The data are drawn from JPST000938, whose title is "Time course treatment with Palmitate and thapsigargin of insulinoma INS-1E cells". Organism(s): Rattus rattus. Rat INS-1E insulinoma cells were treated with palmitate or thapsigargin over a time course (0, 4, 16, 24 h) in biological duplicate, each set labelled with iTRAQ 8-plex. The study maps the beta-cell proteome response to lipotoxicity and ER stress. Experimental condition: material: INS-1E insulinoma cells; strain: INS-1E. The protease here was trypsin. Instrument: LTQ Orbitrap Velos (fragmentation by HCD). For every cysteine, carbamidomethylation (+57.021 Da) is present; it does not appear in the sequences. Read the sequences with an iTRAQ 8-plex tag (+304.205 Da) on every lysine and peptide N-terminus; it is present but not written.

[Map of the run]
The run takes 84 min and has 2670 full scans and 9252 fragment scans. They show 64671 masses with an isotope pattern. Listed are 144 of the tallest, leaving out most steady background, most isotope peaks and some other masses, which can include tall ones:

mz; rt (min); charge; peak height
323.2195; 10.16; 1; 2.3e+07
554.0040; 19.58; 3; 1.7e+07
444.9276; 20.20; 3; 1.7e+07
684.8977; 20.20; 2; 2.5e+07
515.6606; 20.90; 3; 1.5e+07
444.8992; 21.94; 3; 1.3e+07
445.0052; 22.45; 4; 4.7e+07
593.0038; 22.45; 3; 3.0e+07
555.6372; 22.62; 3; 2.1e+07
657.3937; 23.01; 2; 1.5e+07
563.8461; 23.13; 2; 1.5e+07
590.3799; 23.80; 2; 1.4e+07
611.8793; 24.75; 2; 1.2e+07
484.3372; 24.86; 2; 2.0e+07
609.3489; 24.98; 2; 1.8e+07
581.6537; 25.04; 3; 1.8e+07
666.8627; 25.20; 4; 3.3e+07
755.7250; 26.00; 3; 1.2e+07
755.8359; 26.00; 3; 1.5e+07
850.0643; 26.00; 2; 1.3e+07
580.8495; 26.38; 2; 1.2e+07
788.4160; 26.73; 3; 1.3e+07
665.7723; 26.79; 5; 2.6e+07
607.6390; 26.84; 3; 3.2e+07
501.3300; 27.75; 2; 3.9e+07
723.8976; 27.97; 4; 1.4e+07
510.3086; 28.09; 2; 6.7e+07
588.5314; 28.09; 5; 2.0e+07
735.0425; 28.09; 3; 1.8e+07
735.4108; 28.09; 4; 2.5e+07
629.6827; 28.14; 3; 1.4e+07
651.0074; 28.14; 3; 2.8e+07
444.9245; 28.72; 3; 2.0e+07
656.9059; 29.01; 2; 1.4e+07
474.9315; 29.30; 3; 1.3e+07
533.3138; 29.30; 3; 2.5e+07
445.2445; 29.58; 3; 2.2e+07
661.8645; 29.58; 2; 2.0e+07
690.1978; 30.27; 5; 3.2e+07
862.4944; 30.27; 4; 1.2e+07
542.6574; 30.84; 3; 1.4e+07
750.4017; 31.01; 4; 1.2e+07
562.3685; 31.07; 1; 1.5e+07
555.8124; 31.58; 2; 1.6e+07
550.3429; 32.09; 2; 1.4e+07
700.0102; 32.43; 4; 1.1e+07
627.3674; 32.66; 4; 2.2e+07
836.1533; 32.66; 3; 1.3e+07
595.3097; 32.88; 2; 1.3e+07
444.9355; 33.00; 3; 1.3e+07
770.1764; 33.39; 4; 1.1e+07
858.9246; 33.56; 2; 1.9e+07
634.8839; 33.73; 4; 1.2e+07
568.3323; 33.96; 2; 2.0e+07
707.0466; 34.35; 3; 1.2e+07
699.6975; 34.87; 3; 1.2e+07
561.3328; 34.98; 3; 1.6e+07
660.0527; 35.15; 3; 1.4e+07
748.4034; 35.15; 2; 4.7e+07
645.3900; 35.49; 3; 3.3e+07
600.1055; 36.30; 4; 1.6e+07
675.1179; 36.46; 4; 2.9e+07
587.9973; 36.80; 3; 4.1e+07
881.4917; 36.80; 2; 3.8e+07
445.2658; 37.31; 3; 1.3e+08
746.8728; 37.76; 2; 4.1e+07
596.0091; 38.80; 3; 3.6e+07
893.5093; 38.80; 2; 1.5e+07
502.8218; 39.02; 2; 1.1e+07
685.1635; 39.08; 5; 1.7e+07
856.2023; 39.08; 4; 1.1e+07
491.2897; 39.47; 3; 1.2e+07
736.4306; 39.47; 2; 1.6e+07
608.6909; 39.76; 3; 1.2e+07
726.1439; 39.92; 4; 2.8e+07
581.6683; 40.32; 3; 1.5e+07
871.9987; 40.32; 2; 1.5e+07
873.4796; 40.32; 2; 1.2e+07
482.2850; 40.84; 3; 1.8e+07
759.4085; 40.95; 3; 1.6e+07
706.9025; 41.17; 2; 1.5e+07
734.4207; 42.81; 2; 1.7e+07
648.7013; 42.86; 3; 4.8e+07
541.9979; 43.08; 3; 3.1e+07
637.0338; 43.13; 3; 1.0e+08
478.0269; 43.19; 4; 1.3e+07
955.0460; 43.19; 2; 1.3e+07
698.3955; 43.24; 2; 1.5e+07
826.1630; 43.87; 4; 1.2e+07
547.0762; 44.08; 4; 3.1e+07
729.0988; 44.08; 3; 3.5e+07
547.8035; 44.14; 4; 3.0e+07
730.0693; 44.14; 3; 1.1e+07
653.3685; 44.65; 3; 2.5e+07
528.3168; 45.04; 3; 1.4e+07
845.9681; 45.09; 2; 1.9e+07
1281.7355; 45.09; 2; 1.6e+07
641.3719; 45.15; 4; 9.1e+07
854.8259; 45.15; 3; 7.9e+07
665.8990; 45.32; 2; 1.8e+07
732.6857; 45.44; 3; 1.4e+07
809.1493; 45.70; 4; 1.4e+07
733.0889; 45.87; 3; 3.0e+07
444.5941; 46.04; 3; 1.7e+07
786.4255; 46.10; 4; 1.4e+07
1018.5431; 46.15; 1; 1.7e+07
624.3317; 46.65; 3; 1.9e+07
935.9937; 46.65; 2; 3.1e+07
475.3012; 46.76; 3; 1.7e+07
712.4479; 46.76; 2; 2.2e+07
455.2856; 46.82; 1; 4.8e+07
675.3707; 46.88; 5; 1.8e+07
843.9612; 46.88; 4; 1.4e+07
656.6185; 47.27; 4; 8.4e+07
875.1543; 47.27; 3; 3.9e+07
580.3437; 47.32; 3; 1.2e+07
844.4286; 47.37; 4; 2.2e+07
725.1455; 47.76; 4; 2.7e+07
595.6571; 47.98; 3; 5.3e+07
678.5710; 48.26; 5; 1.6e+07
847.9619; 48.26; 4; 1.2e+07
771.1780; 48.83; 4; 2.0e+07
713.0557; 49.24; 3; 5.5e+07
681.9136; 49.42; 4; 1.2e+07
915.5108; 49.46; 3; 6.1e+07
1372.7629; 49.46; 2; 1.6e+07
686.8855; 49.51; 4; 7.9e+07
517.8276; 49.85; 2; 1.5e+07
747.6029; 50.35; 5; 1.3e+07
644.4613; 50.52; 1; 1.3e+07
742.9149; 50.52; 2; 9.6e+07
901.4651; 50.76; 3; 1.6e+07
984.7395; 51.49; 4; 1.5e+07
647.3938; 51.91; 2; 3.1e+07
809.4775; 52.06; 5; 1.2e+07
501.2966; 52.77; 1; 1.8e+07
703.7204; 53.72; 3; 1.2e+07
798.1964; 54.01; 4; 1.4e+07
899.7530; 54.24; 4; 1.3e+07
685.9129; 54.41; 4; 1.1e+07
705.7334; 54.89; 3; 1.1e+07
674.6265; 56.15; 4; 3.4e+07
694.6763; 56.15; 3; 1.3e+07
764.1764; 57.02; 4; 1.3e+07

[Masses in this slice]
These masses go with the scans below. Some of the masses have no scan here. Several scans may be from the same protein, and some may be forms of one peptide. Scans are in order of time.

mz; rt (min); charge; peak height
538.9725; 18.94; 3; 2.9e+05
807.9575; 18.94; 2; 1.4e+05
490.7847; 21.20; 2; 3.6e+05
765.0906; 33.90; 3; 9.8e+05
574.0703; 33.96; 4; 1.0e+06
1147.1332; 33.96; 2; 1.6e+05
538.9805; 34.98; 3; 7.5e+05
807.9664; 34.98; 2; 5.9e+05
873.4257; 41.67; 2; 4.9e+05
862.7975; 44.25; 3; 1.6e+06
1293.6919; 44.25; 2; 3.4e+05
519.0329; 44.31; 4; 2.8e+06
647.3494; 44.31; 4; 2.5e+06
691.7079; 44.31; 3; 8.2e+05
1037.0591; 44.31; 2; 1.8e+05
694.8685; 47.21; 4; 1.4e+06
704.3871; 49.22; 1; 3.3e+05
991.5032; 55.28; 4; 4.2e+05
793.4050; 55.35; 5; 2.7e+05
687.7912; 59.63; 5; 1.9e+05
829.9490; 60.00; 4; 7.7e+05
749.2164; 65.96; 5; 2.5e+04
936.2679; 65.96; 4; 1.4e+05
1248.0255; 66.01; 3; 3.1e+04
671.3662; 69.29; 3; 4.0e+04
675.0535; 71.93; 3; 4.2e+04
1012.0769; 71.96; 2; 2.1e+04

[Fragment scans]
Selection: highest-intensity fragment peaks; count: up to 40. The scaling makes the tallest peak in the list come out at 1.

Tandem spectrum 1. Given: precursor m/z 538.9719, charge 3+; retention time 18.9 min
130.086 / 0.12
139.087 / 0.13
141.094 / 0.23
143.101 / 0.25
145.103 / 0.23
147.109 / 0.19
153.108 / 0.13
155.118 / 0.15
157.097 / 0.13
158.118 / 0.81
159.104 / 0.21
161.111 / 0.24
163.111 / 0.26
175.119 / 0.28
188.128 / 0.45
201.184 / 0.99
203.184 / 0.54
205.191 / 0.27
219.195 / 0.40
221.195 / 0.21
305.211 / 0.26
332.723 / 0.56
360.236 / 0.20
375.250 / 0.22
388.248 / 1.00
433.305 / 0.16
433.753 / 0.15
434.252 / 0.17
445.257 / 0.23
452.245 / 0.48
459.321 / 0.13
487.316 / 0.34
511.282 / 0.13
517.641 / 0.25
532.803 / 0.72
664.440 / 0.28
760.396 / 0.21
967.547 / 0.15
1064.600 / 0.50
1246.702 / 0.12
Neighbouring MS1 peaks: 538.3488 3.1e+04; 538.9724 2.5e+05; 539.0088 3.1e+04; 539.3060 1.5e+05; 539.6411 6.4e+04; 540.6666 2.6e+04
Peptide matches:
1. M(ox)VPTSDKGR - 0.99
Interpreted peaks:
m/z 175.119: y1
m/z 305.211: cleaved tag
m/z 332.723: y3++
m/z 433.753: y5++
m/z 452.245: b1
m/z 487.316: b2-CH4SO
m/z 517.641: prec-CH4SO+++
m/z 532.803: y7++
m/z 664.440: y3
m/z 967.547: y6
m/z 1064.600: y7

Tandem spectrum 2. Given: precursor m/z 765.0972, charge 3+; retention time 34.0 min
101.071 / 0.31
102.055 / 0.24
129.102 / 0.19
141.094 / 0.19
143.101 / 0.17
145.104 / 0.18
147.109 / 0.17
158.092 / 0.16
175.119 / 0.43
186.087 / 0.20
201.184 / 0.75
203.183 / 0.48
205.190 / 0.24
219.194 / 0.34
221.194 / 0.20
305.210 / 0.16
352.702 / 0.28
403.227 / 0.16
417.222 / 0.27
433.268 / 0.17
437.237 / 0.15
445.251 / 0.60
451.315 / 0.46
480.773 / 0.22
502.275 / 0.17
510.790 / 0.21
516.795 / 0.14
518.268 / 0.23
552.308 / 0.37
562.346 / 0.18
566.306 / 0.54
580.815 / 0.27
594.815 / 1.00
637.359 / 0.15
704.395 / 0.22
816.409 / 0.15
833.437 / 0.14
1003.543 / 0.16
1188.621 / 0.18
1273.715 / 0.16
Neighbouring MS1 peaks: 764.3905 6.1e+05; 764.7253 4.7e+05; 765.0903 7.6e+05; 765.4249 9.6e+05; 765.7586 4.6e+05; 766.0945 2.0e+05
Peptide matches:
1. QRDELGQGLQGVEQK - 0.99
Interpreted peaks:
m/z 101.071: immonium Q
m/z 102.055: immonium E
m/z 305.210: cleaved tag
m/z 352.702: b3++
m/z 417.222: b4++
m/z 433.268: b1
m/z 451.315: y1
m/z 502.275: b6++
m/z 562.346: y2-NH3
m/z 566.306: b7++
m/z 594.815: b8++
m/z 637.359: y9-NH3++
m/z 704.395: b3
m/z 816.409: b4-NH3
m/z 833.437: b4
m/z 1003.543: b6
m/z 1188.621: b8

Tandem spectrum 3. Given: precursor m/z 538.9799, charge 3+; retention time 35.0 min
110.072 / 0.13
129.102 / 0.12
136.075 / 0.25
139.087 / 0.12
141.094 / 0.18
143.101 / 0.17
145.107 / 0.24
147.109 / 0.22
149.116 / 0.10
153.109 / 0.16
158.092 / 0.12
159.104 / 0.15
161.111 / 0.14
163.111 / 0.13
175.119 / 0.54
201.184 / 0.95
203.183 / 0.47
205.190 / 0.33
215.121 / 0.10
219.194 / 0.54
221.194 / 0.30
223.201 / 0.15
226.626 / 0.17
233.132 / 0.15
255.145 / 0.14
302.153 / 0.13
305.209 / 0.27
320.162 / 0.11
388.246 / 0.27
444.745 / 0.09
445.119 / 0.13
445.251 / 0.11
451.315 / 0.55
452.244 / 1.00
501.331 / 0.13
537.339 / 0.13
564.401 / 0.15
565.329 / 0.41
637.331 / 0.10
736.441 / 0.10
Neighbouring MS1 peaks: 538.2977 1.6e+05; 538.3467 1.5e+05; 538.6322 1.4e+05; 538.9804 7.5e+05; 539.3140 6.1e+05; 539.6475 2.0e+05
Peptide matches:
1. M(ox)LVSGAGDIK - 0.99
Interpreted peaks:
m/z 305.209: cleaved tag
m/z 451.315: y1
m/z 452.244: b1
m/z 501.331: b2-CH4SO
m/z 537.339: a2
m/z 564.401: y2
m/z 565.329: b2
m/z 736.441: y4

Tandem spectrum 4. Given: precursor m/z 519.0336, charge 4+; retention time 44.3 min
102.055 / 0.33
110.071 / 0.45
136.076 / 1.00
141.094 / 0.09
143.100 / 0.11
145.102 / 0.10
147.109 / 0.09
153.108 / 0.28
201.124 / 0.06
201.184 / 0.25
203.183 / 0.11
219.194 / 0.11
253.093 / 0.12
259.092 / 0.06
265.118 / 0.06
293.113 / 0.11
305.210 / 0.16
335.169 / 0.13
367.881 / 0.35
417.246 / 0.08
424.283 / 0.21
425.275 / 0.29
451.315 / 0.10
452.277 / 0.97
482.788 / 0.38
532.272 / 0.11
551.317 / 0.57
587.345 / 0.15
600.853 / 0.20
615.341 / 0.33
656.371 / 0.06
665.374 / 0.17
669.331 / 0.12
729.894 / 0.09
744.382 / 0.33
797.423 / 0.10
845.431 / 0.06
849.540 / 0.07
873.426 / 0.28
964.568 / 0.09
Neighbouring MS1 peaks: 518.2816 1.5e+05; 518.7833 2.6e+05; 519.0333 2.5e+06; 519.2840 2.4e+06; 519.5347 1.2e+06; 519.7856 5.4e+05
Peptide matches:
1. FYEEVHDLERK - 0.99
Interpreted peaks:
m/z 102.055: immonium E
m/z 110.071: immonium H
m/z 136.076: immonium Y
m/z 253.093: int HD
m/z 259.092: int EE
m/z 265.118: int YE-CO
m/z 293.113: int YE
m/z 305.210: cleaved tag
m/z 367.881: y6+++
m/z 424.283: a1
m/z 425.275: y4++
m/z 451.315: y1
m/z 452.277: b1
m/z 482.788: y5++
m/z 551.317: y6++
m/z 587.345: a2
m/z 600.853: y7++
m/z 615.341: b2
m/z 656.371: y8-H2O++
m/z 665.374: y8++
m/z 669.331: b8++
m/z 729.894: y9++
m/z 744.382: b3
m/z 845.431: a4
m/z 849.540: y4
m/z 873.426: b4
m/z 964.568: y5

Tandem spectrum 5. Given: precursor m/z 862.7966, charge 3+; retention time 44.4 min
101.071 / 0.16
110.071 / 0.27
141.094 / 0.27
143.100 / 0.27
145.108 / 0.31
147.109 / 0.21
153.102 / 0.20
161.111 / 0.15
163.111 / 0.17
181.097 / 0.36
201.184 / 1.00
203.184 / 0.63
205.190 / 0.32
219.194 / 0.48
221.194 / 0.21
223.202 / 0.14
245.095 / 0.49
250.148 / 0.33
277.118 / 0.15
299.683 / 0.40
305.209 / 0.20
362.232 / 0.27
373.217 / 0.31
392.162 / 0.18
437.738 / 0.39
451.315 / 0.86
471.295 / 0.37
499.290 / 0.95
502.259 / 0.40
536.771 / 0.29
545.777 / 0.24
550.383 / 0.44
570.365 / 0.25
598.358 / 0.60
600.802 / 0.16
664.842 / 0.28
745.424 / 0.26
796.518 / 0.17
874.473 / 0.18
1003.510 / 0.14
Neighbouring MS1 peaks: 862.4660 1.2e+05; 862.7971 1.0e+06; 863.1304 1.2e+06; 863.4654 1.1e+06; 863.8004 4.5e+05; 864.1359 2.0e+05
Peptide matches:
1. GHVFEESQVAGTPM(ox)FVVK - 0.99
Interpreted peaks:
m/z 101.071: immonium Q
m/z 110.071: immonium H
m/z 245.095: int PM(ox)
m/z 250.148: b2++
m/z 277.118: int FE
m/z 299.683: b3++
m/z 305.209: cleaved tag
m/z 362.232: b1
m/z 373.217: b4++
m/z 392.162: int PM(ox)F
m/z 437.738: b5++
m/z 451.315: y1
m/z 471.295: a2
m/z 499.290: b2
m/z 502.259: b6++
m/z 536.771: b7-H2O++
m/z 545.777: b7++
m/z 550.383: y2
m/z 570.365: a3
m/z 598.358: b3
m/z 600.802: b8-H2O++
m/z 745.424: b4
m/z 796.518: y4
m/z 874.473: b5
m/z 1003.510: b6

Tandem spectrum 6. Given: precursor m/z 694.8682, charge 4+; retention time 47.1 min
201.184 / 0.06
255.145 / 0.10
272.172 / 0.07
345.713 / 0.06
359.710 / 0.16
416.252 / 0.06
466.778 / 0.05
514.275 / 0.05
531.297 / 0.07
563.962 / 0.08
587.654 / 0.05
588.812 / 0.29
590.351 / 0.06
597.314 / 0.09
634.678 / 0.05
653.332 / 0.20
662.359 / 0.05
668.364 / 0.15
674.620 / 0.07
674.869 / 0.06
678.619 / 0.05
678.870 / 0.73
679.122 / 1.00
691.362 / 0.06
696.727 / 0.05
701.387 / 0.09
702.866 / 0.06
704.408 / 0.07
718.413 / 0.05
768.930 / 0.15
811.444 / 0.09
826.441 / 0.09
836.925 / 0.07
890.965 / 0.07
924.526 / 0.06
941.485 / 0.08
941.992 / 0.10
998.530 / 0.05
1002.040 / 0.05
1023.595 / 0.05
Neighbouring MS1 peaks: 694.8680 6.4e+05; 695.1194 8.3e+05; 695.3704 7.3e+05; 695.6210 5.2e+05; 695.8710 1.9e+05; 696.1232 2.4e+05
Peptide matches:
1. RAGELTEDEVERVITIM(ox)QNPR - 0.99
Interpreted peaks:
m/z 255.145: y2-NH3
m/z 272.172: y2
m/z 359.710: b4++
m/z 416.252: b5++
m/z 466.778: b6++
m/z 514.275: y4
m/z 531.297: b7++
m/z 563.962: b12+++
m/z 588.812: b8++
m/z 597.314: y5-CH4SO
m/z 634.678: b14+++
m/z 653.332: b9++
m/z 668.364: b15+++
m/z 678.870: prec-CH4SO++++
m/z 679.122: prec-CH4SO++++ isotope
m/z 701.387: b4-NH3
m/z 702.866: b10++
m/z 718.413: b4
m/z 811.444: y7-CH4SO
m/z 836.925: b12-NH3++
m/z 924.526: y8-CH4SO
m/z 1002.040: b15++
m/z 1023.595: y9-CH4SO

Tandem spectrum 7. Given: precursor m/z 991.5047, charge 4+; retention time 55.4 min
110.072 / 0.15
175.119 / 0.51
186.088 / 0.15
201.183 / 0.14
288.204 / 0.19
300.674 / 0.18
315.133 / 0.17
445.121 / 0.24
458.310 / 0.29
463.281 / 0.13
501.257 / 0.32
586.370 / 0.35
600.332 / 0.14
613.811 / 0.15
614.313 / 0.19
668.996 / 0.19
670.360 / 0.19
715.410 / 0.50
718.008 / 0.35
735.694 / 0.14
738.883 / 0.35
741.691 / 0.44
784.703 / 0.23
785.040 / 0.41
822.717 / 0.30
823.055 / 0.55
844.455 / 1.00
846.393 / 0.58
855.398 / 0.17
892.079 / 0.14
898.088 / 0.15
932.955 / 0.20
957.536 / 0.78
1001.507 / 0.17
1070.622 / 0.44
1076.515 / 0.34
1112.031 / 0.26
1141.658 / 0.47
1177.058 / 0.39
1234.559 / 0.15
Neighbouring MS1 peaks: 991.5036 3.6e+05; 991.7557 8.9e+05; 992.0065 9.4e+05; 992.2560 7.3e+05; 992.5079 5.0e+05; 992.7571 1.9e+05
Peptide matches:
1. SAHLCQPAGIHICDGTEAENAATLALLEEQGLIR - 0.99
Interpreted peaks:
m/z 110.072: immonium H
m/z 175.119: y1
m/z 186.088: int NA
m/z 288.204: y2
m/z 300.674: b3++
m/z 315.133: int AEN
m/z 458.310: y4
m/z 463.281: b2
m/z 501.257: b6++
m/z 586.370: y5
m/z 600.332: b3
m/z 613.811: b9++
m/z 614.313: b9++ isotope
m/z 670.360: b10++
m/z 715.410: y6
m/z 718.008: b17+++
m/z 738.883: b11++
m/z 741.691: b18+++
m/z 784.703: b19+++
m/z 785.040: b19+++ isotope
m/z 822.717: b20+++
m/z 823.055: b20+++ isotope
m/z 844.455: y7
m/z 846.393: b21+++
m/z 932.955: b14++
m/z 957.536: y8
m/z 1001.507: b6
m/z 1070.622: y9
m/z 1076.515: b17++
m/z 1112.031: b18++
m/z 1141.658: y10

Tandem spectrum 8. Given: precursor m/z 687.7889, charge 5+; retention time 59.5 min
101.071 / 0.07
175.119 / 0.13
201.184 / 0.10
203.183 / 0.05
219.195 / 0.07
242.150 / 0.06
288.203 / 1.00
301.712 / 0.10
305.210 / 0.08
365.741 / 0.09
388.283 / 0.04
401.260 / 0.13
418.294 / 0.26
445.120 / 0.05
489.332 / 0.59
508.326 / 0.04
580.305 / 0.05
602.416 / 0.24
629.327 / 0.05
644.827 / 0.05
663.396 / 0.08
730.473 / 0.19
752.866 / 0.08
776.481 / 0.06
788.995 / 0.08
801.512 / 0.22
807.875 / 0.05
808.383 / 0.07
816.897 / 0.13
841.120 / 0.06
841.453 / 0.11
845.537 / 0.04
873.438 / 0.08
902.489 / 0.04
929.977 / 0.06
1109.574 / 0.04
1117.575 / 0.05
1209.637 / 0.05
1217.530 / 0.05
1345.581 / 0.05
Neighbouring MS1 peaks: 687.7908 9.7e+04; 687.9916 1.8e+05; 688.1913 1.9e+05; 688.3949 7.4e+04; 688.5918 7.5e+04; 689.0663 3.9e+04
Peptide matches:
1. LALQALTEKLLQSEESSSRLPEDIR - 0.99
Interpreted peaks:
m/z 101.071: immonium Q
m/z 175.119: y1
m/z 242.150: int LQ
m/z 288.203: y2
m/z 305.210: cleaved tag
m/z 418.294: b1
m/z 489.332: b2
m/z 580.305: y10++
m/z 602.416: b3
m/z 629.327: y5
m/z 644.827: y11++
m/z 663.396: int TEK
m/z 730.473: b4
m/z 752.866: y13++
m/z 776.481: int LTEK
m/z 788.995: b9++
m/z 801.512: b5
m/z 807.875: y14-H2O++
m/z 808.383: y14-NH3++
m/z 816.897: y14++
m/z 841.120: y19+++
m/z 841.453: y19+++ isotope
m/z 845.537: b10++
m/z 873.438: y15++
m/z 902.489: y21+++
m/z 929.977: y16++

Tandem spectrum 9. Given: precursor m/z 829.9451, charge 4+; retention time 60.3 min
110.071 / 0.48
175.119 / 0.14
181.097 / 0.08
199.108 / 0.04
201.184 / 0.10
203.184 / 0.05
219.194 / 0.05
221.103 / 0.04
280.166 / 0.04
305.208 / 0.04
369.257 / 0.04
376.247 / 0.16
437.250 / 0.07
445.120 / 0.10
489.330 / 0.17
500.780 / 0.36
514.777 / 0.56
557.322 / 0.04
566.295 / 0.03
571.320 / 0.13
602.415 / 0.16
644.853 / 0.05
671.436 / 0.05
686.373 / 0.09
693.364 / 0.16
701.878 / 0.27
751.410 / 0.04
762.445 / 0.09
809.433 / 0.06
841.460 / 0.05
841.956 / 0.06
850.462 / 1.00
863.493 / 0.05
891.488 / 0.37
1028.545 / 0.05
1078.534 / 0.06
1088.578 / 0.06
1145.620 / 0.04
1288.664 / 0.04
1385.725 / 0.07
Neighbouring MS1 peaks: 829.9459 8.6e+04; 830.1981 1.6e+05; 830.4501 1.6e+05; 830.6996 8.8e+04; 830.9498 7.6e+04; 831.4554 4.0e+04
Peptide matches:
1. ALLCEHLFTLDPTVPPLPFREEVYR - 0.99
Interpreted peaks:
m/z 110.071: immonium H
m/z 175.119: y1
m/z 181.097: int PT-H2O
m/z 199.108: int PT
m/z 305.208: cleaved tag
m/z 376.247: b1
m/z 437.250: y3
m/z 489.330: b2
m/z 514.777: b6++
m/z 566.295: y4
m/z 571.320: b7++
m/z 602.415: b3
m/z 644.853: b8++
m/z 686.373: b9-H2O++
m/z 693.364: y11-NH3++
m/z 701.878: y11++
m/z 751.410: y12++
m/z 762.445: b4
m/z 809.433: b11++
m/z 841.460: y14-H2O++
m/z 841.956: y14-NH3++
m/z 850.462: y14++
m/z 863.493: a5
m/z 891.488: b5
m/z 1028.545: b6
m/z 1078.534: y8-NH3
m/z 1088.578: y18++
m/z 1385.725: y11-NH3

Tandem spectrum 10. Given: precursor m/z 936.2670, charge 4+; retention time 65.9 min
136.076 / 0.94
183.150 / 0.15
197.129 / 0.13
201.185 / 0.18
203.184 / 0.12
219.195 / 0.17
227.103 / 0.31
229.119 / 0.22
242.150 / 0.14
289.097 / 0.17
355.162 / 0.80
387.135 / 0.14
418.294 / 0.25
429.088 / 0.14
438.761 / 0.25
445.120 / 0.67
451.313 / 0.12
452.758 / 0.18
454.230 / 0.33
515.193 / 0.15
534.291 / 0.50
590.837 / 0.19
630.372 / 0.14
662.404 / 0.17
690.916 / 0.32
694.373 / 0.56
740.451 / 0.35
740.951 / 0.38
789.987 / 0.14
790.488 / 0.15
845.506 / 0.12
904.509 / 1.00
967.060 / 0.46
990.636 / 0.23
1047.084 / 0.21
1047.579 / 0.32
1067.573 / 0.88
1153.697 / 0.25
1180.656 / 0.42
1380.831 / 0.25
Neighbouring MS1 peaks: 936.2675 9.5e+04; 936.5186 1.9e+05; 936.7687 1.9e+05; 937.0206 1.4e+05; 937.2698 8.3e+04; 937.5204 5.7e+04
Peptide matches:
1. LM(ox)EPIYLVEIQCPEQVVGGIYGVLNRK - 0.99
Interpreted peaks:
m/z 136.076: immonium Y
m/z 227.103: int EP
m/z 229.119: int VE
m/z 242.150: int IQ
m/z 289.097: int QC
m/z 355.162: int PEQ
m/z 387.135: int CPE
m/z 418.294: b1
m/z 451.313: y1
m/z 454.230: int PEQV
m/z 515.193: int QCPE
m/z 630.372: b3-CH4SO
m/z 662.404: y9++
m/z 690.916: y10++
m/z 694.373: b3
m/z 740.451: y11++
m/z 740.951: y11++ isotope
m/z 789.987: y12++
m/z 790.488: y12++ isotope
m/z 845.506: y13-NH3++
m/z 904.509: b5
m/z 967.060: y15++
m/z 990.636: y6
m/z 1047.084: y16++
m/z 1047.579: y16++ isotope
m/z 1067.573: b6
m/z 1153.697: y7
m/z 1180.656: b7
m/z 1380.831: y10

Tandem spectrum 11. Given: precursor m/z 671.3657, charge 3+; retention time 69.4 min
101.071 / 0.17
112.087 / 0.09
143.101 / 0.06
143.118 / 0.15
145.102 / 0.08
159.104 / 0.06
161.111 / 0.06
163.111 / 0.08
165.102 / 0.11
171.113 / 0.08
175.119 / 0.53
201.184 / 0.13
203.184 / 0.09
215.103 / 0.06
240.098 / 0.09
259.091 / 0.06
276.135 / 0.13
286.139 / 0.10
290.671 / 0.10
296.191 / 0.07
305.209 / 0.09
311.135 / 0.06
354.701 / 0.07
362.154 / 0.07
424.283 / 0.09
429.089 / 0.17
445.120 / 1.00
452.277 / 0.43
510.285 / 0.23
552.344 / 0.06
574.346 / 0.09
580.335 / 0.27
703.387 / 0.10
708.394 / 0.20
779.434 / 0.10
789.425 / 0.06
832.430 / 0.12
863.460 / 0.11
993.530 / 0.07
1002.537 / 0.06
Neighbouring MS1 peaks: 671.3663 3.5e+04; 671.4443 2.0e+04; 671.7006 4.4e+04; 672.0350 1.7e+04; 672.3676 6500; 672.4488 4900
Peptide matches:
1. FQQAVDAVEEFLRR - 0.99
Interpreted peaks:
m/z 101.071: immonium Q
m/z 112.087: immonium R-NH3
m/z 143.118: int AV-CO
m/z 171.113: int AV
m/z 175.119: y1
m/z 215.103: int VD
m/z 259.091: int EE
m/z 286.139: int AVD
m/z 296.191: y4++
m/z 305.209: cleaved tag
m/z 424.283: a1
m/z 452.277: b1
m/z 510.285: y8++
m/z 552.344: a2
m/z 574.346: y4-NH3
m/z 580.335: b2
m/z 703.387: y5-NH3
m/z 708.394: b3
m/z 779.434: b4
m/z 832.430: y6-NH3
m/z 993.530: b6
m/z 1002.537: y8-NH3

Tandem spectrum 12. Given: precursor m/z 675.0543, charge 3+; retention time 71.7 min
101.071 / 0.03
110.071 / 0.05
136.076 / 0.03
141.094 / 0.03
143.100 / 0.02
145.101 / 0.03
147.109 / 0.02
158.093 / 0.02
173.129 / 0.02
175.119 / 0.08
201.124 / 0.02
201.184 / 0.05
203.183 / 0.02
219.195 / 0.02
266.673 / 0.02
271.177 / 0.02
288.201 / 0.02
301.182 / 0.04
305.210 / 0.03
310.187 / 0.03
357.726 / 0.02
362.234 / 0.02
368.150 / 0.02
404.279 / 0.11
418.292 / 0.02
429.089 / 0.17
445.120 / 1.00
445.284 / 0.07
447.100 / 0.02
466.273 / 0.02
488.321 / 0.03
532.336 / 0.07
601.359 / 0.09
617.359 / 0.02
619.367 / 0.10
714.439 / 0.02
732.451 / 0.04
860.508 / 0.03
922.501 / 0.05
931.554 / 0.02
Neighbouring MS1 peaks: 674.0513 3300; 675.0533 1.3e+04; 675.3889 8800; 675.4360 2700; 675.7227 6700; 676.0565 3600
Peptide matches:
1. VQSLQAAVGTFESILR - 0.99
Interpreted peaks:
m/z 101.071: immonium Q
m/z 158.093: y1-NH3
m/z 175.119: y1
m/z 271.177: y2-NH3
m/z 288.201: y2
m/z 305.210: cleaved tag
m/z 404.279: b1
m/z 488.321: y4
m/z 532.336: b2
m/z 601.359: b3-H2O
m/z 617.359: y5
m/z 619.367: b3
m/z 714.439: b4-H2O
m/z 732.451: b4
m/z 860.508: b5
m/z 922.501: y8
m/z 931.554: b6

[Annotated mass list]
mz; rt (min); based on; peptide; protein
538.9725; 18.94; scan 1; M(ox)VPTSDKGR; Eef2
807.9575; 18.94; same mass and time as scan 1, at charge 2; M(ox)VPTSDKGR; Eef2
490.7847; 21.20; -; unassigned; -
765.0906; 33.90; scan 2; QRDELGQGLQGVEQK; Ckap4
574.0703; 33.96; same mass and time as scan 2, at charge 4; QRDELGQGLQGVEQK; Ckap4
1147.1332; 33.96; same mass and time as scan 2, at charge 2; QRDELGQGLQGVEQK; Ckap4
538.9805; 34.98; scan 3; M(ox)LVSGAGDIK; Cct6a
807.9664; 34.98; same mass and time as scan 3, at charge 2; M(ox)LVSGAGDIK; Cct6a
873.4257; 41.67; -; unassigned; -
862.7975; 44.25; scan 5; GHVFEESQVAGTPM(ox)FVVK; Eef2
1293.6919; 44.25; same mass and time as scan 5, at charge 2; GHVFEESQVAGTPM(ox)FVVK; Eef2
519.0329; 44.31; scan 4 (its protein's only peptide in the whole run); FYEEVHDLERK; Nap1l4 (or a close relative) (rests on one peptide)
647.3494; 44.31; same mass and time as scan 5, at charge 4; GHVFEESQVAGTPM(ox)FVVK; Eef2
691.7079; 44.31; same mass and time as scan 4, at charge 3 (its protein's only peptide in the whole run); FYEEVHDLERK; Nap1l4 (or a close relative) (rests on one peptide)
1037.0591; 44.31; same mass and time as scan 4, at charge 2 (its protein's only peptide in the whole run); FYEEVHDLERK; Nap1l4 (or a close relative) (rests on one peptide)
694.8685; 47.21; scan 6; RAGELTEDEVERVITIM(ox)QNPR; Rps18
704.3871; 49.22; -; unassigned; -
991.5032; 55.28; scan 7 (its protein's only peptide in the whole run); SAHLCQPAGIHICDGTEAENAATLALLEEQGLIR; Pck2 (rests on one peptide)
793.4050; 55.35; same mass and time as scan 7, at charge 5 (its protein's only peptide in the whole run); SAHLCQPAGIHICDGTEAENAATLALLEEQGLIR; Pck2 (rests on one peptide)
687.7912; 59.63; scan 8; LALQALTEKLLQSEESSSRLPEDIR; Ckap4
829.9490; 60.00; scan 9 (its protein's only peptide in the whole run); ALLCEHLFTLDPTVPPLPFREEVYR; Faah (rests on one peptide)
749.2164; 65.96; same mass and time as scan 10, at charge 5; LM(ox)EPIYLVEIQCPEQVVGGIYGVLNRK; Eef2
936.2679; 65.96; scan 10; LM(ox)EPIYLVEIQCPEQVVGGIYGVLNRK; Eef2
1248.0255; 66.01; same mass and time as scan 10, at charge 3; LM(ox)EPIYLVEIQCPEQVVGGIYGVLNRK; Eef2
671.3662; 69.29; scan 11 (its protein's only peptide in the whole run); FQQAVDAVEEFLRR; Glyr1 (rests on one peptide)
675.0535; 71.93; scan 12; VQSLQAAVGTFESILR; Ckap4
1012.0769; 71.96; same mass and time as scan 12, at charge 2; VQSLQAAVGTFESILR; Ckap4

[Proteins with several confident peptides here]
- Scans 1, 5 and 10: 3 peptides of Elongation factor 2 (Eef2, P05197, Rattus norvegicus). These scans cover residues 401-409, 740-766 and 768-785 of its 858 residues.
- Scans 2, 8 and 12: 3 peptides of Cytoskeleton-associated protein 4 (Ckap4, D3ZH41, Rattus norvegicus). These scans cover residues 126-156 and 327-351 of its 575 residues.